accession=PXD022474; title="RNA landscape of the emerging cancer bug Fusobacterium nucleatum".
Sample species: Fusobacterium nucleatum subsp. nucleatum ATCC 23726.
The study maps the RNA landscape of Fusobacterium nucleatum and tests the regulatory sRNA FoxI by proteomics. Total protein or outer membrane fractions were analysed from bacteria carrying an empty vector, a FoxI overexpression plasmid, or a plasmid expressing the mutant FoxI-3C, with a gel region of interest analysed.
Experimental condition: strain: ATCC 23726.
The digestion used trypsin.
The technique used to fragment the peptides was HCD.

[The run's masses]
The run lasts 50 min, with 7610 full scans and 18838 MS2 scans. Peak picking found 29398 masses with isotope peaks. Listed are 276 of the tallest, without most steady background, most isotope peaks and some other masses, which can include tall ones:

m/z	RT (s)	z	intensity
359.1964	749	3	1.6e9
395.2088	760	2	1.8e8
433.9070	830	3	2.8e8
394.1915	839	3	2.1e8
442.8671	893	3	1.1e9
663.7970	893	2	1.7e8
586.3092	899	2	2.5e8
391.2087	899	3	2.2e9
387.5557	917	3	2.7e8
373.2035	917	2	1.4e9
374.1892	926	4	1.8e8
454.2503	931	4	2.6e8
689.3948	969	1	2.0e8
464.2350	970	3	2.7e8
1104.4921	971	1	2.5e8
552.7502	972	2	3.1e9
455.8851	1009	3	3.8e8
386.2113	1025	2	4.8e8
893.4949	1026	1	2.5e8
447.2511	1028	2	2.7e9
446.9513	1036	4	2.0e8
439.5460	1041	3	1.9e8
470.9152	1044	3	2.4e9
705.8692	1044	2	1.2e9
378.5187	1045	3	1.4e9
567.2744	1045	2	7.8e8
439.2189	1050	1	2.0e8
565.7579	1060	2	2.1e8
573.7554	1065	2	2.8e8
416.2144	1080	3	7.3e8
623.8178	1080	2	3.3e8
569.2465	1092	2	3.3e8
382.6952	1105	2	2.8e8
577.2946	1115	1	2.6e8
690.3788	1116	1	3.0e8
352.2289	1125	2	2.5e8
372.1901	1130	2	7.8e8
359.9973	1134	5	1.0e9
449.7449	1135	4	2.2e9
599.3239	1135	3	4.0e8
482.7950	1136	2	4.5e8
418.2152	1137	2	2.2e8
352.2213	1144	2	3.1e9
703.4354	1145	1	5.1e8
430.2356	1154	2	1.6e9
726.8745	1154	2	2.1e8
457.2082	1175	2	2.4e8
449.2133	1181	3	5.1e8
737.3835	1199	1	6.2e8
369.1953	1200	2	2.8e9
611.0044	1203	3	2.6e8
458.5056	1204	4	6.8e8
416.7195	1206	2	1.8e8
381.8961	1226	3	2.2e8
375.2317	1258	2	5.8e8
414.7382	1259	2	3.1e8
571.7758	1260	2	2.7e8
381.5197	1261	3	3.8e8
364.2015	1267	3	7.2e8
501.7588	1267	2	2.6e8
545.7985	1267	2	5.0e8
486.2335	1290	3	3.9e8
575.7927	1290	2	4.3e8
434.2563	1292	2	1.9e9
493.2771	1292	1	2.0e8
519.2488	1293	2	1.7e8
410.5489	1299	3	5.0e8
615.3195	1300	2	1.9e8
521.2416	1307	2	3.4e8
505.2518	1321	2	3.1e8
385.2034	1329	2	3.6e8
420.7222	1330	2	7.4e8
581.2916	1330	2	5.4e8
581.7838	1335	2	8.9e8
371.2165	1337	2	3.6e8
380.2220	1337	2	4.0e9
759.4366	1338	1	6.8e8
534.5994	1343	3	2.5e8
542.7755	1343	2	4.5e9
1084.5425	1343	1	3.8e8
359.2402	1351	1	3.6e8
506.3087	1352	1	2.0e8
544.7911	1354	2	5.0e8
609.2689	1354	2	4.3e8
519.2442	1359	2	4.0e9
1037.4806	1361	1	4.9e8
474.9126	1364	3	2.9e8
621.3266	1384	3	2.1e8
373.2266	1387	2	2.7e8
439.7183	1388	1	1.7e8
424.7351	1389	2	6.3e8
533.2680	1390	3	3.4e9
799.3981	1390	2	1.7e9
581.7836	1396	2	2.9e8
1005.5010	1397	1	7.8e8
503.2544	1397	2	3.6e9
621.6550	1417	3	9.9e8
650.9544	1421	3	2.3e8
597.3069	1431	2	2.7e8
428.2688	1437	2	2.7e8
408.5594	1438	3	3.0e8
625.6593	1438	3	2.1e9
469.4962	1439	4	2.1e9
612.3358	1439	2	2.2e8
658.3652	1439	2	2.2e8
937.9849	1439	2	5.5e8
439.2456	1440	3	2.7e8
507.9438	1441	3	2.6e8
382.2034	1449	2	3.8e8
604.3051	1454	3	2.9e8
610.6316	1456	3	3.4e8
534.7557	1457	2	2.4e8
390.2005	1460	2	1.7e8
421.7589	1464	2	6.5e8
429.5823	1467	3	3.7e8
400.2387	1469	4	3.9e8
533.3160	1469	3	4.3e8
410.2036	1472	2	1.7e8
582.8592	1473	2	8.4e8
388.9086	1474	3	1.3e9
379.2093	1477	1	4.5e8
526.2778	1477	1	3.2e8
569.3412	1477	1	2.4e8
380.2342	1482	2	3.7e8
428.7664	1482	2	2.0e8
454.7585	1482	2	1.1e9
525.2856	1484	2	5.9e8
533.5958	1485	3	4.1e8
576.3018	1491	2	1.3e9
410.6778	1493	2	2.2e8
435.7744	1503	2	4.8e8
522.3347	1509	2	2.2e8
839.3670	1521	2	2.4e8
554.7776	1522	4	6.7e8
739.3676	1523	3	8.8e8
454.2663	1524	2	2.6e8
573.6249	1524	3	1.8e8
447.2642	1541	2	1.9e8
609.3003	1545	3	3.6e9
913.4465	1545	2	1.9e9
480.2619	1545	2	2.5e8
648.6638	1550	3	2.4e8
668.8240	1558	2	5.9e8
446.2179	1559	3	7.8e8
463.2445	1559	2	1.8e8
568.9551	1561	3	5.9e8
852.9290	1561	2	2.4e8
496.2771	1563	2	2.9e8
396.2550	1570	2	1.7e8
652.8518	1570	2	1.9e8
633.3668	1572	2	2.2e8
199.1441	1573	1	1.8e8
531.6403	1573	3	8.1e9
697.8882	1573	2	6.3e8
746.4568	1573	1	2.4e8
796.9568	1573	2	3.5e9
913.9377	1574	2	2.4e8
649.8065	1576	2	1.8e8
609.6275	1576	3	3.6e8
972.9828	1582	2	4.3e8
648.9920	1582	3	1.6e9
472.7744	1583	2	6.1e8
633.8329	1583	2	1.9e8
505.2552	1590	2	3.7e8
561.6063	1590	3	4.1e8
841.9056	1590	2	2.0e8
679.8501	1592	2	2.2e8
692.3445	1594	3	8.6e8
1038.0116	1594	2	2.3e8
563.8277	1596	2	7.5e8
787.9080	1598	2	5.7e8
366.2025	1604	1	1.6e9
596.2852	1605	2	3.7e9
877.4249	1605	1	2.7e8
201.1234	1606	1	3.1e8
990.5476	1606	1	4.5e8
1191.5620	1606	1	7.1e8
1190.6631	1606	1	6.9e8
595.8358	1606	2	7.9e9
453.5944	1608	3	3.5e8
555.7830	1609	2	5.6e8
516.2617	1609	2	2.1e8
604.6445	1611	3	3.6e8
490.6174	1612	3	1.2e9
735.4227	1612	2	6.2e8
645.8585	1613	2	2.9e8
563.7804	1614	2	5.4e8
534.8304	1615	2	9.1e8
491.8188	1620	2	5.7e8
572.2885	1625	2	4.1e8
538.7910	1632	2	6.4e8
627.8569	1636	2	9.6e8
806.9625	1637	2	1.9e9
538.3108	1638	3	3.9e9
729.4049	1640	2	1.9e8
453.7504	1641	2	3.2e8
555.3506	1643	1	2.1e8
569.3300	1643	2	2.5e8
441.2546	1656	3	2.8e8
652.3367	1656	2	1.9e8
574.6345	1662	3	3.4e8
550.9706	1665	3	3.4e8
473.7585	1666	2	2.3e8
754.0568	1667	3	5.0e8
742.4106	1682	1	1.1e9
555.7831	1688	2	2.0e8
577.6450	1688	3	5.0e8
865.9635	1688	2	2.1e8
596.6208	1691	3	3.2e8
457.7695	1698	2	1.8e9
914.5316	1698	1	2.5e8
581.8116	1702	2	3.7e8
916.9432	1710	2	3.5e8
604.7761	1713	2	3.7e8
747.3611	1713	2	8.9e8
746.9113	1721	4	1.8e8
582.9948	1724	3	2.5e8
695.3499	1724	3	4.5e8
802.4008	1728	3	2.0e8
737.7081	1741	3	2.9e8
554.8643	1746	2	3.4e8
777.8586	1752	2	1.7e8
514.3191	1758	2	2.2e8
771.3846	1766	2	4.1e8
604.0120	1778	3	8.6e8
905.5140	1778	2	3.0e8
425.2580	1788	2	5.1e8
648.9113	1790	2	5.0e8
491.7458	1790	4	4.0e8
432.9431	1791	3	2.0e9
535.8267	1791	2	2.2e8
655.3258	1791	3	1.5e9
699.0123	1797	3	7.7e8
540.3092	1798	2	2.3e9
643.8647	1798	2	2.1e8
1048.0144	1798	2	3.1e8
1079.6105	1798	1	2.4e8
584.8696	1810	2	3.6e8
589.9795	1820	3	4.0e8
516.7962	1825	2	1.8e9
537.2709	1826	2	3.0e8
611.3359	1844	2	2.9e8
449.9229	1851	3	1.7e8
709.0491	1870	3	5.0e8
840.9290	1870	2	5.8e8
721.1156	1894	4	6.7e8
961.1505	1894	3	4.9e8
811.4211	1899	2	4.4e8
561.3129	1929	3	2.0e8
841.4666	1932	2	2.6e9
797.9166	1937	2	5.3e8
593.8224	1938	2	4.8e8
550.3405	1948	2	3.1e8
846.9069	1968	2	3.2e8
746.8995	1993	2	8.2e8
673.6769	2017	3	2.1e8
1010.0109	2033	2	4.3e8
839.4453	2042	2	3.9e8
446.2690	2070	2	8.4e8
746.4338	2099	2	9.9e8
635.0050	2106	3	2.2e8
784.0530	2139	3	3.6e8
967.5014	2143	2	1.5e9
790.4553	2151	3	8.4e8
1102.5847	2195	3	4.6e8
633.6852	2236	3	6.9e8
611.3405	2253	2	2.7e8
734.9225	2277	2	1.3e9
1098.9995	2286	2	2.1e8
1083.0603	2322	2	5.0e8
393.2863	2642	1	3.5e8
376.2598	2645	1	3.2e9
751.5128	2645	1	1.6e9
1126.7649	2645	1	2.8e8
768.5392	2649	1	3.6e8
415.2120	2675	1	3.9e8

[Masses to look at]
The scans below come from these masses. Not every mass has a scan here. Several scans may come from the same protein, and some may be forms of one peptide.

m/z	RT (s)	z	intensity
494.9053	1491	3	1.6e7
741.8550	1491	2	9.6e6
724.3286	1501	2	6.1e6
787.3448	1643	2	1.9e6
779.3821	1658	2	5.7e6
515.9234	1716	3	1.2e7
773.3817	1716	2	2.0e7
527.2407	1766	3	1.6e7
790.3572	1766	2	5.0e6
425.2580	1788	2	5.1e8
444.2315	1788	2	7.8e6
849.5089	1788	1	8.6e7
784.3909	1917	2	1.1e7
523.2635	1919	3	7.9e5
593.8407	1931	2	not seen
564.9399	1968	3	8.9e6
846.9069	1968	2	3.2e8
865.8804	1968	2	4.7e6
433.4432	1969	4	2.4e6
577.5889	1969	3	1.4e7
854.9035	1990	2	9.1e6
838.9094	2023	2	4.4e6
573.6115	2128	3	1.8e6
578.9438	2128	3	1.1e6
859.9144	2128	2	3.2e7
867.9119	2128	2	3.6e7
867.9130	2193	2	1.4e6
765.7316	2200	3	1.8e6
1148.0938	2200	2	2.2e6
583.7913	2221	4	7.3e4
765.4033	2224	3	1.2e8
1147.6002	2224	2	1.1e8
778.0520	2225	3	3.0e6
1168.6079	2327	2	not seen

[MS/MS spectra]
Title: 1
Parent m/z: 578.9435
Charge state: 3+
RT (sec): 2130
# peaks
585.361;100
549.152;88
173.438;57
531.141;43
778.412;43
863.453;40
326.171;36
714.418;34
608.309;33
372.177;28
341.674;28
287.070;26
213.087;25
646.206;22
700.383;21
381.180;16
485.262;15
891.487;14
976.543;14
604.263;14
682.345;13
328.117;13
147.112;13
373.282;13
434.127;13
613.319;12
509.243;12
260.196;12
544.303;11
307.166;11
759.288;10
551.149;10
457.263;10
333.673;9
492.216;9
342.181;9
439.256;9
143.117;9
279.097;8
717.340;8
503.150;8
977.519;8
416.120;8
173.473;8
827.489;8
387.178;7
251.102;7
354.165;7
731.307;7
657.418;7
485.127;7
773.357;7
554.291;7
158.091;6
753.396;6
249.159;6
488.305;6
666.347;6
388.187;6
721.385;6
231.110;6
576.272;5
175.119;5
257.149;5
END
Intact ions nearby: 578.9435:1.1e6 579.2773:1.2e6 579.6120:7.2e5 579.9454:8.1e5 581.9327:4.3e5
Ions assigned:
y1 147.112
y2 260.196
y3 373.282
y4 488.305
y5 585.361
y6 700.383
y7 863.453
y8 976.543
b3 434.127
b4 549.152
b5 646.206
b6 759.288
y6-NH3^2 342.181
b2-H2O 287.070
b3-H2O 416.120
b4-H2O 531.141
internal-DP 213.087
internal-YD-CO 251.102
internal-YD 279.097
internal-DPL 326.171
internal-DPD 328.117
internal-DPLL 439.256
Suggested sequence: [Acetyl]-M[Oxidation]DEDPLLYDPDIIK
Estimated confidence: 85%

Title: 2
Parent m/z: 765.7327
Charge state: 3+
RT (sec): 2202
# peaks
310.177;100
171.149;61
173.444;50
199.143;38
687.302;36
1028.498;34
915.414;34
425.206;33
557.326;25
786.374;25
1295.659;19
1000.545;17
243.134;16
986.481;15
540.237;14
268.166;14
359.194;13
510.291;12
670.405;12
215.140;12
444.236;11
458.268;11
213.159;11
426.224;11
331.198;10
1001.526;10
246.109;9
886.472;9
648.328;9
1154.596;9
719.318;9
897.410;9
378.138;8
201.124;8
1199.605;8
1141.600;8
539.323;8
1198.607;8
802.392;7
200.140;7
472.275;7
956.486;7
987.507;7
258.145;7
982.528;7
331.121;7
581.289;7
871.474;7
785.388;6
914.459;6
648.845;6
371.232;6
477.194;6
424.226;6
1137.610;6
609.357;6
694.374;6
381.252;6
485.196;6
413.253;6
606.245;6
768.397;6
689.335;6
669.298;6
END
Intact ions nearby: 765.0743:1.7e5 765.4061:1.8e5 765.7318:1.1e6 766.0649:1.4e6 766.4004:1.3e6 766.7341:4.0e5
Ions assigned:
y2 310.177
y3 425.206
y4 540.237
y5 687.302
y6 786.374
y7 915.414
y8 1028.498
y9 1141.600
y10 1198.607
y11 1295.659
y11^2 648.328
b2 199.143
b6 557.326
b7 670.405
b9 886.472
b10 1000.545
b12 1154.596
y5-H2O 669.298
y7-H2O 897.410
b6-H2O 539.323
b10-H2O 982.528
a2 171.149
internal-VT 201.124
internal-IT 215.140
internal-LE 243.134
internal-TSG 246.109
internal-SGI 258.145
internal-PGL 268.166
internal-TSGI 359.194
internal-SGII 371.232
internal-PGLL 381.252
internal-PGLLE 510.291
y10 isotope 1199.605
Suggested sequence: VVTSGIITDNPGLLEVFDN[Deamidated]YK
Estimated confidence: 98%

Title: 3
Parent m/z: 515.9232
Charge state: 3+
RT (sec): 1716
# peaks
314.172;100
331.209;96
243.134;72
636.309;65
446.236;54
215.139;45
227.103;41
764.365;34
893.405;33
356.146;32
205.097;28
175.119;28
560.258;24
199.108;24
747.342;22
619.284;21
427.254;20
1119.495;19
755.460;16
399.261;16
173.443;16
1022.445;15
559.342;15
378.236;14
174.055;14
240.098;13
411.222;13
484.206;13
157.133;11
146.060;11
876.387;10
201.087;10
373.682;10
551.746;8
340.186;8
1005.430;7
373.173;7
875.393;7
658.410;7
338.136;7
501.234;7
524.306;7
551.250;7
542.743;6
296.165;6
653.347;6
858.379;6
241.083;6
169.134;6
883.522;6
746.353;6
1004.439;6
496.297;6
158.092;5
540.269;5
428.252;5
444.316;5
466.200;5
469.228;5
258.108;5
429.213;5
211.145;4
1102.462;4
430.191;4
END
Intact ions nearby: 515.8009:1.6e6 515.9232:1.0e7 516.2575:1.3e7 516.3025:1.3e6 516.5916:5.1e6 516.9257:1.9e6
Ions assigned:
y1 175.119
y3 331.209
y4 446.236
y5 636.309
y6 764.365
y7 893.405
y8 1022.445
y9 1119.495
y9^2 560.258
b2 243.134
b3 314.172
b4 427.254
b5 524.306
b6 653.347
y1-NH3 158.092
y4-NH3 429.213
y5-NH3 619.284
y6-H2O 746.353
y6-NH3 747.342
y6-H2O^2 373.682
y7-H2O 875.393
y7-NH3 876.387
y8-H2O 1004.439
y8-NH3 1005.430
y9-NH3 1102.462
y9-H2O^2 551.250
y9-NH3^2 551.746
b3-H2O 296.165
a2 215.139
a4 399.261
internal-PE-CO 199.108
internal-EA 201.087
internal-LP 211.145
internal-PE 227.103
internal-EQ-H2O 240.098
internal-EQ 258.108
internal-PEE-H2O 338.136
internal-LPE 340.186
internal-PEE 356.146
internal-EALP 411.222
internal-LPEE 469.228
internal-PEEQ 484.206
Suggested sequence: LEALPEEQW[Trp->Kynurenin]DGVR
Estimated confidence: 90%

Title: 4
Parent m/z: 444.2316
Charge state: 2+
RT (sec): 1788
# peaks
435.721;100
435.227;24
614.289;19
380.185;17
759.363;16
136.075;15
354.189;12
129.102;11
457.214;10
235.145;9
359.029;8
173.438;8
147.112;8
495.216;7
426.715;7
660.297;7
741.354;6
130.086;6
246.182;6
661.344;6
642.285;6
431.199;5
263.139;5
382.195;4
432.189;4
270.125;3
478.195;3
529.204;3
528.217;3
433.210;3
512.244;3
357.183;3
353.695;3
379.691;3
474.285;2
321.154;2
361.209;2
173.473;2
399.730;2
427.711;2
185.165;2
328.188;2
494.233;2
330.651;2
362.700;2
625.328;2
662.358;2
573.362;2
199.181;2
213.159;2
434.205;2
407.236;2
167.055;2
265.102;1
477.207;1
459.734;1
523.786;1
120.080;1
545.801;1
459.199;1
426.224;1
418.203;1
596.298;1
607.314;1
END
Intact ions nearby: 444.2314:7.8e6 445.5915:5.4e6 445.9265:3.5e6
Ions assigned:
y1 147.112
y2 246.182
y4 512.244
y5 625.328
y6^2 362.700
b2 263.139
b4 529.204
b5 642.285
b6 741.354
y1-H2O 129.102
y1-NH3 130.086
y4-H2O 494.233
y4-NH3 495.216
y5-H2O 607.314
y6-H2O^2 353.695
y6-NH3^2 354.189
a2 235.145
a5 614.289
prec-H2O^2 435.227
prec-NH3^2 435.721
immonium Y 136.075
Suggested sequence: YVLDLVK with a calcium ion in place of two protons (+37.947 Da) (unlocalised)
Estimated confidence: 90%

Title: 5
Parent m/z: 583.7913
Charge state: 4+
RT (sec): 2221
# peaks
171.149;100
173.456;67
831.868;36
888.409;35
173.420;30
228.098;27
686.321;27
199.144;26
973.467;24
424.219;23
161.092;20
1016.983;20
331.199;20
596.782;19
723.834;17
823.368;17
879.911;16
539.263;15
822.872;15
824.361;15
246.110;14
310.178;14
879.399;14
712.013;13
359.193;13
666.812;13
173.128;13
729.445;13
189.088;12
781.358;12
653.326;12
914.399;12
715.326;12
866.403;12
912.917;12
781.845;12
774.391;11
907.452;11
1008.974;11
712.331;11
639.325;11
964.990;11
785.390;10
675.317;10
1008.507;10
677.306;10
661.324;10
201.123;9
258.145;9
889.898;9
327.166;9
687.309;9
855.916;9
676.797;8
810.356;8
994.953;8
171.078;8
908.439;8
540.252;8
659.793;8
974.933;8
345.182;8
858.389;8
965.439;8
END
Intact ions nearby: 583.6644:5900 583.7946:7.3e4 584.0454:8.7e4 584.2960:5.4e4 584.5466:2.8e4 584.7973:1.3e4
Relative to scan 2, this peptide measures about 36.96 Da heavier. Recurring here: scan 2's b2 and y2. Shifted by that mass, divided by the ion's charge: that scan's y11^2 to 666.812.
Ions assigned:
y2 310.178
y3 424.219
y5 686.321
y6 785.390
y11^2 666.812
y12^2 723.834
y13^2 781.358
y14^2 831.868
y15^2 888.409
y17^2 973.467
y18^2 1016.983
b2 199.144
y12-NH3^2 715.326
y14-H2O^2 822.872
y14-NH3^2 823.368
y15-H2O^2 879.399
y15-NH3^2 879.911
a2 171.149
internal-TS-CO 161.092
internal-TS-H2O 171.078
internal-VT-CO 173.128
internal-TS 189.088
internal-VT 201.123
internal-TSG-H2O 228.098
internal-TSG 246.110
internal-SGI 258.145
internal-TSGI 359.193
Suggested sequence: VVTSGIITDNPGLLEVFDNYK and a calcium ion in place of two protons (+37.947 Da), position not fixed by the fragments
Estimated confidence: 90%

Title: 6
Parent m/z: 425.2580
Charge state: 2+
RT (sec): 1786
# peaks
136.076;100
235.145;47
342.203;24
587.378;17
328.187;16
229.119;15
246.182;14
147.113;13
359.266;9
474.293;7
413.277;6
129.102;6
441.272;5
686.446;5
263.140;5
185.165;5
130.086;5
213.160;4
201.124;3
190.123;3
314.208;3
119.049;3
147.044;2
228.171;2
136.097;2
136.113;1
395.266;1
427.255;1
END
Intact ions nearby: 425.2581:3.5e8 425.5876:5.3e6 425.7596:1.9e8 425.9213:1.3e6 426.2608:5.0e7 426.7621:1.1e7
Compared with scan 4, this peptide measures about 37.95 Da lighter. The peaks in common include scan 4's b2, y1 and y2. Moved by the same mass: scan 4's y4 to 474.293, y5 to 587.378.
Ions assigned:
y1 147.113
y2 246.182
y3 359.266
y4 474.293
y5 587.378
y6 686.446
b2 263.140
y1-H2O 129.102
y1-NH3 130.086
y2-H2O 228.171
a2 235.145
internal-VL-CO 185.165
internal-LD-CO 201.124
internal-VL 213.160
internal-LD 229.119
internal-VLD 328.187
internal-LDL 342.203
internal-VLDL 441.272
immonium Y 136.076
Suggested sequence: YVLDLVK
Estimated confidence: 99%

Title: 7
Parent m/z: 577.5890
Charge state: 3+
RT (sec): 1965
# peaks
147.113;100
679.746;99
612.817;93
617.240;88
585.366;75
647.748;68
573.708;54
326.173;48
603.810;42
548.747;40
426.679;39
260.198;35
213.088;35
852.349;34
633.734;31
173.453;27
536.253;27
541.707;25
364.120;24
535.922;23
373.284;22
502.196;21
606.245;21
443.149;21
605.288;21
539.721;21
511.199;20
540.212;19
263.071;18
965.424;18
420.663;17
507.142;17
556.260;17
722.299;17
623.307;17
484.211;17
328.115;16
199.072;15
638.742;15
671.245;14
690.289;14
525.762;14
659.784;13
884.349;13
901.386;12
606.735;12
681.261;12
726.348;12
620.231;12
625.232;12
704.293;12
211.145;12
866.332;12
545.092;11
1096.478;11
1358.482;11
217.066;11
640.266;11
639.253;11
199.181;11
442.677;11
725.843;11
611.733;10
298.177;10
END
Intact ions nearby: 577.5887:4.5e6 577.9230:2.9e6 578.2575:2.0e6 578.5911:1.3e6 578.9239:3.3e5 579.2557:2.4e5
Compared with scan 1, the neutral mass is about 4.06 Da lighter. Recurring here: scan 1's y1, y2 and y3.
Ions assigned:
y1 147.113
y2 260.198
y3 373.284
y5 623.307
y10^2 612.817
b2 263.071
b4 507.142
b11 1358.482
y10-H2O^2 603.810
y12-H2O^2 725.843
y12-NH3^2 726.348
b2-CH4SO 199.072
b3-CH4SO 328.115
a3 364.120
prec-CH4SO^3 556.260
internal-DPL 326.173
Suggested sequence: M[Oxidation]DEDPLLYDPDIIK + a calcium ion in place of two protons (+37.947 Da) (site open)
Estimated confidence: 90%

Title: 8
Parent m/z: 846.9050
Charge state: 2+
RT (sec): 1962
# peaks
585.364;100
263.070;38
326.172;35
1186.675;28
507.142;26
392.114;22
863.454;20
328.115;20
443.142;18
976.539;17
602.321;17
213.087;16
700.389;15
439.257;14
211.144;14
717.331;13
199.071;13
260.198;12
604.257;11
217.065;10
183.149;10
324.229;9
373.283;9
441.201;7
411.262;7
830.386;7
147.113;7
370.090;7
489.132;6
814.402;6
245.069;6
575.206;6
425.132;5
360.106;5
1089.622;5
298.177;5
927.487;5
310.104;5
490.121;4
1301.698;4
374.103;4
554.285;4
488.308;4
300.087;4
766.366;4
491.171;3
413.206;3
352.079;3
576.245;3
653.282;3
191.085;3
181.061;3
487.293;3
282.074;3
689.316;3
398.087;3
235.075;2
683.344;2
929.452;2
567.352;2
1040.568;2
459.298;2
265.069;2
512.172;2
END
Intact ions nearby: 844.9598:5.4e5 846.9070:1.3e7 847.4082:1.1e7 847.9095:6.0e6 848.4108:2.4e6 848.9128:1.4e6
Compared with scan 7, this peptide measures about 37.95 Da lighter. Recurring here: scan 7's b2, b4, y1, y2 and y3. Moved by the same mass: that scan's y5 to 585.364.
Ions assigned:
y1 147.113
y2 260.198
y3 373.283
y4 488.308
y5 585.364
y6 700.389
y7 863.454
y8 976.539
y9 1089.622
y10 1186.675
y11 1301.698
b2 263.070
b3 392.114
b4 507.142
y5-H2O 567.352
b2-CH4SO 199.071
b3-CH4SO 328.115
b3-H2O 374.103
b4-CH4SO 443.142
b4-H2O 489.132
b6-CH4SO 653.282
b7-CH4SO 766.366
a2 235.075
internal-PL-CO 183.149
internal-PL 211.144
internal-DP 213.087
internal-PLL 324.229
internal-DPL 326.172
internal-DED 360.106
internal-DPLL 439.257
internal-DPDI 441.201
internal-PLLY 487.293
internal-PLLYD 602.321
Suggested sequence: M[Oxidation]DEDPLLYDPDIIK
Estimated confidence: 99%

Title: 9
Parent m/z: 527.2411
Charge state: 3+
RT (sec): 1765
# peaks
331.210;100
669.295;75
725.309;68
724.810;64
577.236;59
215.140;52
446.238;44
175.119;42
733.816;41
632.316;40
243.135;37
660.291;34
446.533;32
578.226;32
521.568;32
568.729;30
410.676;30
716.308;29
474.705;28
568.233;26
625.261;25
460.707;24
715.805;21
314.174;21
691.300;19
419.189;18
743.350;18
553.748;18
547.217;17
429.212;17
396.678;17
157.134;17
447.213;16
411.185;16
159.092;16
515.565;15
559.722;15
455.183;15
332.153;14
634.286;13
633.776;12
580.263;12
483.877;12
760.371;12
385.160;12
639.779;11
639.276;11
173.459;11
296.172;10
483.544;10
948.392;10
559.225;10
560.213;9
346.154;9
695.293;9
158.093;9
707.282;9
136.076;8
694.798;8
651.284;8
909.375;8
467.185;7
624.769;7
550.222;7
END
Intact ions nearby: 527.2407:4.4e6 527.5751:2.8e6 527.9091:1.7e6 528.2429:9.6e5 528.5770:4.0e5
Relative to scan 3, this peptide measures about 33.95 Da heavier. The peaks in common include that scan's b2, b3, y1, y3 and y4. Shifted by that mass, divided by the ion's charge: scan 3's y9^2 to 577.236.
Ions assigned:
y1 175.119
y3 331.210
y4 446.238
y5 632.316
y6 760.371
y9^2 577.236
y10^2 633.776
y11^2 669.295
y11^3 446.533
y12^2 733.816
b2 243.135
b3 314.174
b6 691.300
b8 948.392
y1-NH3 158.093
y4-NH3 429.212
y6-NH3 743.350
y9-H2O^2 568.233
y10-H2O^2 624.769
y10-NH3^2 625.261
y11-H2O^2 660.291
y12-H2O^2 724.810
y12-NH3^2 725.309
a2 215.140
prec-NH3^3 521.568
immonium W 159.092
y9-H2O^2 isotope 568.729
Suggested sequence: LEALPEEQWDGVR, carrying a calcium ion in place of two protons (+37.947 Da) at an undetermined site
Estimated confidence: 90%

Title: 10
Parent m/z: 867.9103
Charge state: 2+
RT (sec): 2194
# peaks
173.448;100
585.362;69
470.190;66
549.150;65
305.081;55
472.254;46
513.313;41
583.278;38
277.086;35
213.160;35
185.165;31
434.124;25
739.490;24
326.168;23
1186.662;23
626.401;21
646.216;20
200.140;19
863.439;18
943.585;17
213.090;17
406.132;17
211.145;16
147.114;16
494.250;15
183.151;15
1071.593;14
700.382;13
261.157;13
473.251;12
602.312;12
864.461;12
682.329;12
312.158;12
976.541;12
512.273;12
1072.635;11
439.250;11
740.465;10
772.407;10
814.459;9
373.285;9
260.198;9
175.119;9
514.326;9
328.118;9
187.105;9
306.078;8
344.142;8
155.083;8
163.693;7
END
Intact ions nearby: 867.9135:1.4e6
The same neutral mass as scan 1, at another charge. Recurring here: scan 1's b3, b4, y1, y2, y3, y5, y6 and y8.
Ions assigned:
y1 147.114
y2 260.198
y3 373.285
y5 585.362
y6 700.382
y8 976.541
y10 1186.662
b2 305.081
b3 434.124
b4 549.150
a2 277.086
a3 406.132
internal-DPD 328.118
Suggested sequence: [Acetyl]-M[Oxidation]DEDPLLYDPDIIK
Estimated confidence: 90%

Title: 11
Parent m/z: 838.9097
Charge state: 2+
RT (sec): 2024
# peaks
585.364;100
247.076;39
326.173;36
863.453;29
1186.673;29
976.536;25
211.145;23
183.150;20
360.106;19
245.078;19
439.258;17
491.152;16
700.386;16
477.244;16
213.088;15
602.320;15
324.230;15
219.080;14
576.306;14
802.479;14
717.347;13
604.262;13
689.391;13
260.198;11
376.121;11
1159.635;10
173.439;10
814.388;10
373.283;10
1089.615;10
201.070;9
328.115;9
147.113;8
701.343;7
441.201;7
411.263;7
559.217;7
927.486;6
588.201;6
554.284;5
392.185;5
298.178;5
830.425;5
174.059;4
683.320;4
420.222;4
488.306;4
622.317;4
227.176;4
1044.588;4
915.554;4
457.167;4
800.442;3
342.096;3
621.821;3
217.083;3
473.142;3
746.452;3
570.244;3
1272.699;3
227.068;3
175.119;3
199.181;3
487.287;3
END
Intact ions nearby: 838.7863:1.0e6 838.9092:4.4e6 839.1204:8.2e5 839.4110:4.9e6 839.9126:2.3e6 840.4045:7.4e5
Against scan 8, the neutral mass is about 15.99 Da lighter. Recurring here: that scan's y3, y4, y5, y6, y7, y8, y9 and y10. Shifted by that mass: scan 8's b2 to 247.076, b3 to 376.121, b4 to 491.152.
Ions assigned:
y1 147.113
y2 260.198
y3 373.283
y4 488.306
y5 585.364
y6 700.386
y7 863.453
y8 976.536
y9 1089.615
y10 1186.673
b2 247.076
b3 376.121
b4 491.152
b5 588.201
b4-H2O 473.142
a2 219.080
internal-PL-CO 183.150
internal-LL-CO 199.181
internal-PL 211.145
internal-DP 213.088
internal-DE-CO 217.083
internal-DE-H2O 227.068
internal-LL 227.176
internal-DE 245.078
internal-PLL 324.230
internal-DPL 326.173
internal-DPD 328.115
internal-DED-H2O 342.096
internal-DED 360.106
internal-LYD 392.185
internal-DPLL 439.258
internal-DPDI 441.201
internal-PLLYD 602.320
Suggested sequence: MDEDPLLYDPDIIK
Estimated confidence: 99%
Another precursor seems to contribute: TALKDASLEANQIDEILLVGGSTR, charge 3, m/z 838.79; its peaks: y1 175.119, y4 420.222, y5 477.244, y7 689.391, y8 802.479, y11 1159.635

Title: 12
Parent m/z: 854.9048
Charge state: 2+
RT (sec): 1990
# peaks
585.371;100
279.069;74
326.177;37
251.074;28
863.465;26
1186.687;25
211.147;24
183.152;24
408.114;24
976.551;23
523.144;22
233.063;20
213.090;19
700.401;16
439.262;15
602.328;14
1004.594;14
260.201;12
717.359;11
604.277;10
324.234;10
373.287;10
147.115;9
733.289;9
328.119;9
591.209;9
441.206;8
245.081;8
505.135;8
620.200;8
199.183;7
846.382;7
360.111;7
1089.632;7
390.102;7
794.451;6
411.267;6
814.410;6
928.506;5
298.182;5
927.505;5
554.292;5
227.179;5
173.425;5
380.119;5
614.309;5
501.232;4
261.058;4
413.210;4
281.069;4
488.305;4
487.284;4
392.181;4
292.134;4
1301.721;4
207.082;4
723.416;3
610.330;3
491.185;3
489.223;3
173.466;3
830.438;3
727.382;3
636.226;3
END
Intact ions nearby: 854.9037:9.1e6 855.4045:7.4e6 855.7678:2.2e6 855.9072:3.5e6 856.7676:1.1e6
Compared with scan 11, the neutral mass is about 31.99 Da heavier. The peaks in common include that scan's y2, y3, y5, y6, y7, y8, y9 and y10. Moved by the same mass: that scan's b2 to 279.069, b3 to 408.114, b4 to 523.144, b5 to 620.200.
Ions assigned:
y1 147.115
y2 260.201
y3 373.287
y5 585.371
y6 700.401
y7 863.465
y8 976.551
y9 1089.632
y10 1186.687
y11 1301.721
b2 279.069
b3 408.114
b4 523.144
b5 620.200
b6 733.289
b2-H2O 261.058
b3-H2O 390.102
b4-H2O 505.135
a2 251.074
a3 380.119
internal-PL-CO 183.152
internal-LL-CO 199.183
internal-PL 211.147
internal-DP 213.090
internal-LL 227.179
internal-DE 245.081
internal-PLL 324.234
internal-DPL 326.177
internal-DPD 328.119
internal-DED 360.111
internal-DPLL 439.262
internal-DPDI 441.206
internal-YDPD 491.185
internal-PLLYD 602.328
Suggested sequence: M[Dioxidation]DEDPLLYDPDIIK
Estimated confidence: 90%

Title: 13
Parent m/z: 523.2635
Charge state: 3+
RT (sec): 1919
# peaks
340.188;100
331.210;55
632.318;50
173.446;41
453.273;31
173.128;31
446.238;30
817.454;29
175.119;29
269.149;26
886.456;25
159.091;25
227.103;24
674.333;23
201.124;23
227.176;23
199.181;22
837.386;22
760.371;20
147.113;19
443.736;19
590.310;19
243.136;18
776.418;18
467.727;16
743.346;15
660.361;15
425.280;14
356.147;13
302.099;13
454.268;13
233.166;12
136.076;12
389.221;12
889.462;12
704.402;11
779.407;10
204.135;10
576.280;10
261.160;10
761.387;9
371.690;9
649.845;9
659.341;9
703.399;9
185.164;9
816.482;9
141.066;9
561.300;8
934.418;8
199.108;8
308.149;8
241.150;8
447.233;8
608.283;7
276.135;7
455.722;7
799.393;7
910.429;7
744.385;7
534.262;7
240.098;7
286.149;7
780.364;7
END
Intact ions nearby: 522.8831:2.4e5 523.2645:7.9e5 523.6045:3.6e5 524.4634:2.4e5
Against scan 9, the neutral mass is about 11.93 Da lighter. The peaks in common include scan 9's y1, y3, y4, y5 and y6.
Ions assigned:
y1 175.119
y3 331.210
y4 446.238
y5 632.318
y6 760.371
b2 269.149
b3 340.188
b4 453.273
y5-NH3^2 308.149
y6-NH3 743.346
y6-H2O^2 371.690
a4 425.280
internal-PEE 356.147
immonium W 159.091
Suggested sequence: [Delta:H(2)C(2)]-LEALPEEQWDGVR
Estimated confidence: 85%

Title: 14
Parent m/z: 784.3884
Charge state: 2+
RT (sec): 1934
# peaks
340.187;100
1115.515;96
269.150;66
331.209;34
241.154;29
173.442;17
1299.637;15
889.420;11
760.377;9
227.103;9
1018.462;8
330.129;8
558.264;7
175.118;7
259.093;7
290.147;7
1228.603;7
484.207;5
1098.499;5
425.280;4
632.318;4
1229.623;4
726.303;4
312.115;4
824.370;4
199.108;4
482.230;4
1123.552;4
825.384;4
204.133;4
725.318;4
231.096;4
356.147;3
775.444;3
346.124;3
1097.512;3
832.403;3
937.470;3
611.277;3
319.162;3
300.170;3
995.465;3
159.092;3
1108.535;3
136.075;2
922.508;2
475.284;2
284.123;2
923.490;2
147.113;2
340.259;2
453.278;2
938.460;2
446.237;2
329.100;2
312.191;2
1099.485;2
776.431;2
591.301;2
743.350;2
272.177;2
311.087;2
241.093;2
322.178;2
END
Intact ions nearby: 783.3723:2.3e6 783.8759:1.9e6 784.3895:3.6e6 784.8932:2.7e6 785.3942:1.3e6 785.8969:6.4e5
The same neutral mass as scan 13, in a different charge state and at about the same time. The peaks in common include scan 13's b2, b3, b4, y1, y3, y4, y5 and y6.
Ions assigned:
y1 175.118
y3 331.209
y4 446.237
y5 632.318
y6 760.377
y7 889.420
y8 1018.462
y9 1115.515
y9^2 558.264
y10 1228.603
y11 1299.637
b2 269.150
b3 340.187
b4 453.278
y6-NH3 743.350
y9-H2O 1097.512
y9-NH3 1098.499
b3-H2O 322.178
a2 241.154
a3 312.191
a4 425.280
internal-PE-CO 199.108
internal-PE 227.103
internal-EE-CO 231.096
internal-EE 259.093
internal-PEE 356.147
internal-PEEQ 484.207
immonium W 159.092
Suggested sequence: [Delta:H(2)C(2)]-LEALPEEQWDGVR
Estimated confidence: 80%

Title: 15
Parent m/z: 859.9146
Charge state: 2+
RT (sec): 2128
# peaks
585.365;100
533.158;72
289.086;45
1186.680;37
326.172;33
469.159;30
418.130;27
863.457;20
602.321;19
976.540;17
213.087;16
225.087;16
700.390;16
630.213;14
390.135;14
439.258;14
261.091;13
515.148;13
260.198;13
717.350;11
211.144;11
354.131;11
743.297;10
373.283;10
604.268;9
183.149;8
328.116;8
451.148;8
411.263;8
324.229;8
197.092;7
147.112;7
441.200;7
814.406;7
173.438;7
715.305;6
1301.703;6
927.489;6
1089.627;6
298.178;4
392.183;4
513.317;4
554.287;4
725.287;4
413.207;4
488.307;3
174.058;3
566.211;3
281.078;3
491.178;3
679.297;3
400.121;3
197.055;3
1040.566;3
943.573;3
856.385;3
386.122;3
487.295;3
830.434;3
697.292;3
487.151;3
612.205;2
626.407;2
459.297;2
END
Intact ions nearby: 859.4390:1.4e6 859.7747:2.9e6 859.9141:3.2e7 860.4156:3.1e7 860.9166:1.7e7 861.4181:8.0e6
Compared with scan 8, this peptide measures about 26.02 Da heavier. Recurring here: that scan's y4, y5, y6, y7, y8, y9, y10 and y11. Moved by the same mass: that scan's b2 to 289.086, b3 to 418.130, b4 to 533.158.
Ions assigned:
y1 147.112
y2 260.198
y3 373.283
y4 488.307
y5 585.365
y6 700.390
y7 863.457
y8 976.540
y9 1089.627
y10 1186.680
y11 1301.703
b1 174.058
b2 289.086
b3 418.130
b4 533.158
b5 630.213
b6 743.297
b7 856.385
b2-CH4SO 225.087
b3-CH4SO 354.131
b3-H2O 400.121
b4-CH4SO 469.159
b4-H2O 515.148
b5-CH4SO 566.211
b5-H2O 612.205
b6-CH4SO 679.297
b6-H2O 725.287
a2 261.091
a3 390.135
a6 715.305
internal-PL-CO 183.149
internal-PL 211.144
internal-DP 213.087
internal-PLL 324.229
internal-DPL 326.172
internal-DPD 328.116
internal-LYD 392.183
internal-DPLL 439.258
internal-DPDI 441.200
internal-PLLY 487.295
internal-YDPD 491.178
internal-PLLYD 602.321
Suggested sequence: [Delta:H(2)C(2)]-M[Oxidation]DEDPLLYDPDIIK
Estimated confidence: 90%

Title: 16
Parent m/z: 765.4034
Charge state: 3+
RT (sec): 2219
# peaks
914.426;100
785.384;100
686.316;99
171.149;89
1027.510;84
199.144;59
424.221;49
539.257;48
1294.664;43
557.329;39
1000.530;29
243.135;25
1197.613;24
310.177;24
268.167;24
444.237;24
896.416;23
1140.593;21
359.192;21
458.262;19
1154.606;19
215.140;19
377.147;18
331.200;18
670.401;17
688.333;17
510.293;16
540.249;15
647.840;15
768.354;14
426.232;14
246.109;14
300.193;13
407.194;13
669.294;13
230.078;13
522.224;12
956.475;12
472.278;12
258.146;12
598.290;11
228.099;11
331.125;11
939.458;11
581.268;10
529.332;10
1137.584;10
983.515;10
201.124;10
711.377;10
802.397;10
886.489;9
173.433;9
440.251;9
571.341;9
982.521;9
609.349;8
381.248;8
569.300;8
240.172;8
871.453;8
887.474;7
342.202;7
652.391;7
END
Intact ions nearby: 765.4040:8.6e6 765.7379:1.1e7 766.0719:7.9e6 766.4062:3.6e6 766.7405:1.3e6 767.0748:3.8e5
Against scan 2, the neutral mass is about 0.99 Da lighter. Shared peaks include scan 2's b2, b6, b9, b10, b12 and y2. Shifted by that mass: that scan's y3 to 424.221, y5 to 686.316, y6 to 785.384, y7 to 914.426, y8 to 1027.510.
Ions assigned:
y2 310.177
y3 424.221
y5 686.316
y6 785.384
y7 914.426
y8 1027.510
y9 1140.593
y10 1197.613
y11 1294.664
y11^2 647.840
b2 199.144
b3 300.193
b6 557.329
b9 886.489
b10 1000.530
b12 1154.606
y3-NH3 407.194
y4-NH3 522.224
y5-NH3 669.294
y6-NH3 768.354
y7-H2O 896.416
b5-H2O 426.232
b10-H2O 982.521
b10-NH3 983.515
b12-NH3 1137.584
a2 171.149
a6 529.332
internal-VT 201.124
internal-IT 215.140
internal-TSG-H2O 228.099
internal-DN 230.078
internal-LE 243.135
internal-TSG 246.109
internal-SGI 258.146
internal-PGL 268.167
internal-TDN 331.125
internal-LEV 342.202
internal-TSGI 359.192
internal-FDN 377.147
internal-PGLL 381.248
internal-PGLLE 510.293
Suggested sequence: VVTSGIITDNPGLLEVFDNYK
Estimated confidence: 99%

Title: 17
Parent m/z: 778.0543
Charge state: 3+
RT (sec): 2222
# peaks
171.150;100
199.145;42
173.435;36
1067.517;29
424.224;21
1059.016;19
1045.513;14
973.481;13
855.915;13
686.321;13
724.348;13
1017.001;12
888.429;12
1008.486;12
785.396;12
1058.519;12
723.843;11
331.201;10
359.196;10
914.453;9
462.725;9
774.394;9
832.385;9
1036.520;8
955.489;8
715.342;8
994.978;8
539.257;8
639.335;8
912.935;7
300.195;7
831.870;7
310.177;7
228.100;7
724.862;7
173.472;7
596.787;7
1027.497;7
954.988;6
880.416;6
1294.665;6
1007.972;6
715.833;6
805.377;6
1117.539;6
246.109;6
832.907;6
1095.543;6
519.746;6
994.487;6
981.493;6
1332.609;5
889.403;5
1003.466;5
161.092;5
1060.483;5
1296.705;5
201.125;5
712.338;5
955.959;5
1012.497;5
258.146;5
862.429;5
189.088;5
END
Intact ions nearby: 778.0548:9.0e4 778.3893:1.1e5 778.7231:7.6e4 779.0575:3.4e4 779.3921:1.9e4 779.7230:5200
Compared with scan 16, this peptide measures about 37.95 Da heavier. Shared peaks include scan 16's b2, b3, y2, y3, y5, y6, y8 and y11.
Ions assigned:
y2 310.177
y3 424.224
y4 539.257
y5 686.321
y6 785.396
y8 1027.497
y11 1294.665
y14^2 831.870
y15^2 888.429
y17^2 973.481
y18^2 1017.001
y19^2 1067.517
b2 199.145
b3 300.195
y11-NH3^2 639.335
y18-H2O^2 1007.972
y18-NH3^2 1008.486
y19-H2O^2 1058.519
y19-NH3^2 1059.016
b11-H2O 1117.539
a2 171.150
internal-TS-CO 161.092
internal-TS 189.088
internal-VT 201.125
internal-TSG-H2O 228.100
internal-TSG 246.109
internal-SGI 258.146
internal-TSGI 359.196
Suggested sequence: VVTSGIITDNPGLLEVFDNYK and a potassium ion in place of a proton (+37.956 Da), position not fixed by the fragments
Estimated confidence: 90%

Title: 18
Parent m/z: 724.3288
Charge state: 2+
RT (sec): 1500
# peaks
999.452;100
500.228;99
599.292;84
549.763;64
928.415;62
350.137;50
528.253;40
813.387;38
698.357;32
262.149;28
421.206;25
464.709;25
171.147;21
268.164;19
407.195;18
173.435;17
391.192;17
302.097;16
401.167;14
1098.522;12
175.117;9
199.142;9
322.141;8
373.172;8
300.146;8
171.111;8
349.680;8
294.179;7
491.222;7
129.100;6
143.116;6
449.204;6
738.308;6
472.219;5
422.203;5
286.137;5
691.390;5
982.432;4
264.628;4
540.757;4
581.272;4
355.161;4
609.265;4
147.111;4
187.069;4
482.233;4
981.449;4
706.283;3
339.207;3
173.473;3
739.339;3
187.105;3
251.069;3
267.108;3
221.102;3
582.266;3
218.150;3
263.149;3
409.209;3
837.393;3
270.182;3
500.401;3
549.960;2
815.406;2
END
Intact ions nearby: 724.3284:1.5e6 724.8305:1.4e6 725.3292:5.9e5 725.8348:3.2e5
Ions assigned:
y1 175.117
y2 262.149
y3 391.192
y4 528.253
y5 599.292
y6 698.357
y6^2 349.680
y7 813.387
y7^2 407.195
y8 928.415
y8^2 464.709
y9 999.452
y9^2 500.228
y10 1098.522
y10^2 549.763
b2 251.069
b3 350.137
b4 449.204
y5-H2O 581.272
y5-NH3 582.266
y9-H2O 981.449
y9-NH3 982.432
y9-H2O^2 491.222
y10-H2O^2 540.757
a3 322.141
internal-VA-CO 143.116
internal-VA 171.111
internal-VV-CO 171.147
internal-AD 187.069
internal-VV 199.142
internal-HE 267.108
internal-VVA 270.182
internal-VAD 286.137
internal-ADD 302.097
internal-VADD 401.167
Suggested sequence: VC[Trioxidation]VVADDVAHESR
Estimated confidence: 85%

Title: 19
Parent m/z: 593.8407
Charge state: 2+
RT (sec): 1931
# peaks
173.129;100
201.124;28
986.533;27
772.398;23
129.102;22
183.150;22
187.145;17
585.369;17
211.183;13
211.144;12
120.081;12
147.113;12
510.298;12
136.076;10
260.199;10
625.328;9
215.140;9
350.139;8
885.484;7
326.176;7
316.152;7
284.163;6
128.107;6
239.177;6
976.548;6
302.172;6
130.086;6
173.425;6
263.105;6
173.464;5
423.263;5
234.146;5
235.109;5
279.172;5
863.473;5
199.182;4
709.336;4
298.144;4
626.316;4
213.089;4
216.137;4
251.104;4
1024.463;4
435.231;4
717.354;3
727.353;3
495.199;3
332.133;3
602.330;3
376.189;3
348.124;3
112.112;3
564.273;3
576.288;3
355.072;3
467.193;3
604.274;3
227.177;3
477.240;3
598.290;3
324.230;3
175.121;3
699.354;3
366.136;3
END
Compared with scan 11, this peptide measures about 490.14 Da lighter. Recurring here: that scan's y1, y2, y5, y7 and y8.
Ions assigned:
y1 147.113
y2 260.199
y5 585.369
y7 863.473
y8 976.548
b2 211.144
b3 324.230
b5 602.330
y1-H2O 129.102
y1-NH3 130.086
a2 183.150
immonium Y 136.076
Suggested sequence: PLLYDPDIIK
Estimated confidence: 98%

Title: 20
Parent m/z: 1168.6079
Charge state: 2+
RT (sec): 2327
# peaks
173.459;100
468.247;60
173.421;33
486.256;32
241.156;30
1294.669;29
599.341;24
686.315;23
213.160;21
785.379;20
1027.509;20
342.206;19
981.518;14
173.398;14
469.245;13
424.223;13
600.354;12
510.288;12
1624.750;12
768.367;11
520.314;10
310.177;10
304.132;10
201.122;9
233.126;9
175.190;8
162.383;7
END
Relative to scan 16, this peptide measures about 42.01 Da heavier. Recurring here: scan 16's y2, y3, y5, y6, y8 and y11. Moved by the same mass: that scan's b2 to 241.156, b3 to 342.206, b6 to 599.341.
Ions assigned:
y2 310.177
y3 424.223
y5 686.315
y6 785.379
y8 1027.509
y11 1294.669
b2 241.156
b3 342.206
b5 486.256
b6 599.341
b5-H2O 468.247
a2 213.160
internal-VT 201.122
Suggested sequence: [Acetyl]-VVTSGIITDNPGLLEVFDNYK
Estimated confidence: 90%

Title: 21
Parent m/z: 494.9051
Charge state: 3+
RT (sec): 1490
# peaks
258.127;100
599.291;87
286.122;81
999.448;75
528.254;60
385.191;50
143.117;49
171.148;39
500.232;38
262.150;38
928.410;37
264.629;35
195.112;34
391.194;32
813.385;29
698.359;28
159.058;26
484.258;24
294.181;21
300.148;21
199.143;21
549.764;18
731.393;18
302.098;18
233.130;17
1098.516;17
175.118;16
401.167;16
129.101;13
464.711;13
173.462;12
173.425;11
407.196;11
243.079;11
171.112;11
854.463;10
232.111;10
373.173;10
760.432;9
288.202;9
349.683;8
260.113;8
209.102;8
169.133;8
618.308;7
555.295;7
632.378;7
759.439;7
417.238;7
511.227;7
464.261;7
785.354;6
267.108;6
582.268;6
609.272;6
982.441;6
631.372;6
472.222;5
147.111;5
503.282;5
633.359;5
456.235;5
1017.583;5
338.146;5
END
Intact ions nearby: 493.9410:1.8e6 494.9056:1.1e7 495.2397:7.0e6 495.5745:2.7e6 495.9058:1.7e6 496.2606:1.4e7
Compared with scan 18, the neutral mass is about 35.05 Da heavier. Recurring here: scan 18's y7, y7^2, y8, y8^2, y9, y9^2, y10 and y10^2. Moved by the same mass: scan 18's b2 to 286.122, b3 to 385.191, b4 to 484.258.
Ions assigned:
y1 175.118
y2 262.150
y3 391.194
y4 528.254
y4^2 264.629
y5 599.291
y5^2 300.148
y6 698.359
y6^2 349.683
y7 813.385
y7^2 407.196
y8 928.410
y8^2 464.711
y9 999.448
y9^2 500.232
y10 1098.516
y10^2 549.764
b2 286.122
b3 385.191
b4 484.258
b5 555.295
b7 785.354
y4-NH3 511.227
y5-NH3 582.268
a2 258.127
internal-VA-CO 143.117
internal-VA 171.112
internal-VV-CO 171.148
internal-VV 199.143
internal-AH 209.102
internal-HE 267.108
internal-ADD 302.098
internal-AHE 338.146
internal-VADD 401.167
Suggested sequence: [Delta:H(2)C(2)]-VC[Carbamidomethyl]VVADDVAHESR
Estimated confidence: 90%

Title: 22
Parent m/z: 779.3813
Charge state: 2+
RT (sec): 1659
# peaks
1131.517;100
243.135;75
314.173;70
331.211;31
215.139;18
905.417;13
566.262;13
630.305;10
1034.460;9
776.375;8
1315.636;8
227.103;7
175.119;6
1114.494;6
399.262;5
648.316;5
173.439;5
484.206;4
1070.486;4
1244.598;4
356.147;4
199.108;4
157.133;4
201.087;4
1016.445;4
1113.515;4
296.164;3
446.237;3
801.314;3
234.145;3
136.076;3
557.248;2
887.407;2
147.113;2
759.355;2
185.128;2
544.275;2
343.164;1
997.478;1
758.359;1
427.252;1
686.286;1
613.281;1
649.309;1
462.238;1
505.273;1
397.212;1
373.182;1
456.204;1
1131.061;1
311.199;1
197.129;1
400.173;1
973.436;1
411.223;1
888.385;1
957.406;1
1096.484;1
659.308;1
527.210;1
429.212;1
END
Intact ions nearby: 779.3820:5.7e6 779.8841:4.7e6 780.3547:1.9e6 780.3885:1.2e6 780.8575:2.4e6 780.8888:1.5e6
Compared with scan 13, this peptide measures about 10.02 Da lighter. The peaks in common include scan 13's y1, y3 and y4.
Ions assigned:
y1 175.119
y3 331.211
y4 446.237
y5 648.316
y6 776.375
y7 905.417
y8 1034.460
y9 1131.517
y9^2 566.262
y10 1244.598
y11 1315.636
b2 243.135
b3 314.173
b4 427.252
y4-NH3 429.212
y5-H2O 630.305
y6-H2O 758.359
y6-NH3 759.355
y7-H2O 887.407
y7-NH3 888.385
y8-H2O 1016.445
y9-H2O 1113.515
y9-NH3 1114.494
y9-H2O^2 557.248
y11-H2O^2 649.309
b3-H2O 296.164
a2 215.139
a4 399.262
internal-AL-CO 157.133
internal-AL 185.128
internal-PE-CO 199.108
internal-EA 201.087
internal-PE 227.103
internal-PEE 356.147
internal-EALP 411.223
internal-PEEQ 484.206
internal-PEEQW[Oxidation] 686.286
internal-PEEQW[Oxidation]D 801.314
Suggested sequence: LEALPEEQW[Oxidation]DGVR
Estimated confidence: 75%

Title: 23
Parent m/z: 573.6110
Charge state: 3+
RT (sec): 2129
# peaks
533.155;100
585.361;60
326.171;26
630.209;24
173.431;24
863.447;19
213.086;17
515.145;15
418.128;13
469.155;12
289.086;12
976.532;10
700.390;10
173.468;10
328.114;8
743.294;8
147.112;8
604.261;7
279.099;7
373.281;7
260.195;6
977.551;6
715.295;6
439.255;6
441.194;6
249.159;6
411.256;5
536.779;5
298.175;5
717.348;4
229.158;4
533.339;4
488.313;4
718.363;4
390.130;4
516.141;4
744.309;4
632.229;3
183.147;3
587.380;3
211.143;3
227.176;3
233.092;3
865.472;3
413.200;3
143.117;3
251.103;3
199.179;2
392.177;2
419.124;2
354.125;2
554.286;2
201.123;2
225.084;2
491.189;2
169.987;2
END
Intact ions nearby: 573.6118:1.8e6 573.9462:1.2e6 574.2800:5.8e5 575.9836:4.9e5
Relative to scan 10, this peptide measures about 15.99 Da lighter. The peaks in common include that scan's y1, y2, y3, y5, y6 and y8. Moved by the same mass: scan 10's b2 to 289.086, b3 to 418.128, b4 to 533.155.
Ions assigned:
y1 147.112
y2 260.195
y3 373.281
y4 488.313
y5 585.361
y6 700.390
y7 863.447
y8 976.532
b2 289.086
b3 418.128
b4 533.155
b5 630.209
b6 743.294
b4-H2O 515.145
a3 390.130
a6 715.295
internal-LL-CO 199.179
internal-PL 211.143
internal-DP 213.086
internal-LL 227.176
internal-YD-CO 251.103
internal-YD 279.099
internal-DPL 326.171
internal-DPD 328.114
internal-DPLL 439.255
Suggested sequence: [Acetyl]-MDEDPLLYDPDIIK
Estimated confidence: 90%

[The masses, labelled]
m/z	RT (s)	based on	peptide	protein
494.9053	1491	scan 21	[Delta:H(2)C(2)]-VC[Carbamidomethyl]VVADDVAHESR	hgdB
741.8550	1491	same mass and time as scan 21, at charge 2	[Delta:H(2)C(2)]-VC[Carbamidomethyl]VVADDVAHESR	hgdB
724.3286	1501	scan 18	VC[Trioxidation]VVADDVAHESR	hgdB
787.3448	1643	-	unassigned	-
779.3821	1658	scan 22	LEALPEEQW[Oxidation]DGVR (uncertain)	hgdB, if the peptide is right
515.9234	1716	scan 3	LEALPEEQW[Trp->Kynurenin]DGVR	hgdB
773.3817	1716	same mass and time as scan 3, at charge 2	LEALPEEQW[Trp->Kynurenin]DGVR	hgdB
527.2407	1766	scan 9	LEALPEEQWDGVR + a calcium ion in place of two protons (+37.947 Da) (site open)	hgdB
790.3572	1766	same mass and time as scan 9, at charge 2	LEALPEEQWDGVR with a calcium ion in place of two protons (+37.947 Da); the site is not settled	hgdB
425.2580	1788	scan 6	YVLDLVK	hgdB
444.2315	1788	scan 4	YVLDLVK and a calcium ion in place of two protons (+37.947 Da), position not fixed by the fragments	hgdB
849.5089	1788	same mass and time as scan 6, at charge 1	YVLDLVK	hgdB
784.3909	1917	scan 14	[Delta:H(2)C(2)]-LEALPEEQWDGVR (uncertain)	hgdB, if the peptide is right
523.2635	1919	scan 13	[Delta:H(2)C(2)]-LEALPEEQWDGVR	hgdB
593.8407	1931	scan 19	PLLYDPDIIK	hgdB
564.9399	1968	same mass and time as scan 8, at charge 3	M[Oxidation]DEDPLLYDPDIIK	hgdB
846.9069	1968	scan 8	M[Oxidation]DEDPLLYDPDIIK	hgdB
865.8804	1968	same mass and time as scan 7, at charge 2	M[Oxidation]DEDPLLYDPDIIK with a calcium ion in place of two protons (+37.947 Da); the site is not settled	hgdB
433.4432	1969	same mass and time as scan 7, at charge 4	M[Oxidation]DEDPLLYDPDIIK with a calcium ion in place of two protons (+37.947 Da) (unlocalised)	hgdB
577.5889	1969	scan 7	M[Oxidation]DEDPLLYDPDIIK and a calcium ion in place of two protons (+37.947 Da), position not fixed by the fragments	hgdB
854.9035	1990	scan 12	M[Dioxidation]DEDPLLYDPDIIK	hgdB
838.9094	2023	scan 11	MDEDPLLYDPDIIK	hgdB
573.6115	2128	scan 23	[Acetyl]-MDEDPLLYDPDIIK	hgdB
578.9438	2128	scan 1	[Acetyl]-M[Oxidation]DEDPLLYDPDIIK	hgdB
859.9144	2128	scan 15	[Delta:H(2)C(2)]-M[Oxidation]DEDPLLYDPDIIK	hgdB
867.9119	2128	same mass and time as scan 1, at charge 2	[Acetyl]-M[Oxidation]DEDPLLYDPDIIK	hgdB
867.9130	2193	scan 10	[Acetyl]-M[Oxidation]DEDPLLYDPDIIK	hgdB
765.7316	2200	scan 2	VVTSGIITDNPGLLEVFDN[Deamidated]YK	hgdB
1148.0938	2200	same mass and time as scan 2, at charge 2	VVTSGIITDNPGLLEVFDN[Deamidated]YK	hgdB
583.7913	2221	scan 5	VVTSGIITDNPGLLEVFDNYK and a calcium ion in place of two protons (+37.947 Da), position not fixed by the fragments	hgdB
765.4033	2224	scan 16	VVTSGIITDNPGLLEVFDNYK	hgdB
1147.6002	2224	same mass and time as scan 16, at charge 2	VVTSGIITDNPGLLEVFDNYK	hgdB
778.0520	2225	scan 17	VVTSGIITDNPGLLEVFDNYK, carrying a potassium ion in place of a proton (+37.956 Da) at an undetermined site	hgdB
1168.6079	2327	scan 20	[Acetyl]-VVTSGIITDNPGLLEVFDNYK	hgdB

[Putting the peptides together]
- Scans 1, 2, 3, 4, 5, 6, 7, 8, 9, 10, 11, 12, 13, 15, 16, 17, 18, 19, 20, 21 and 23: 6 peptides of 2-hydroxyglutaryl-CoA dehydratase D-component (hgdB, D5RC19). These scans cover residues 222-268, 292-305 and 309-315 of its 382 residues. Scans 14 and 22 may belong here too.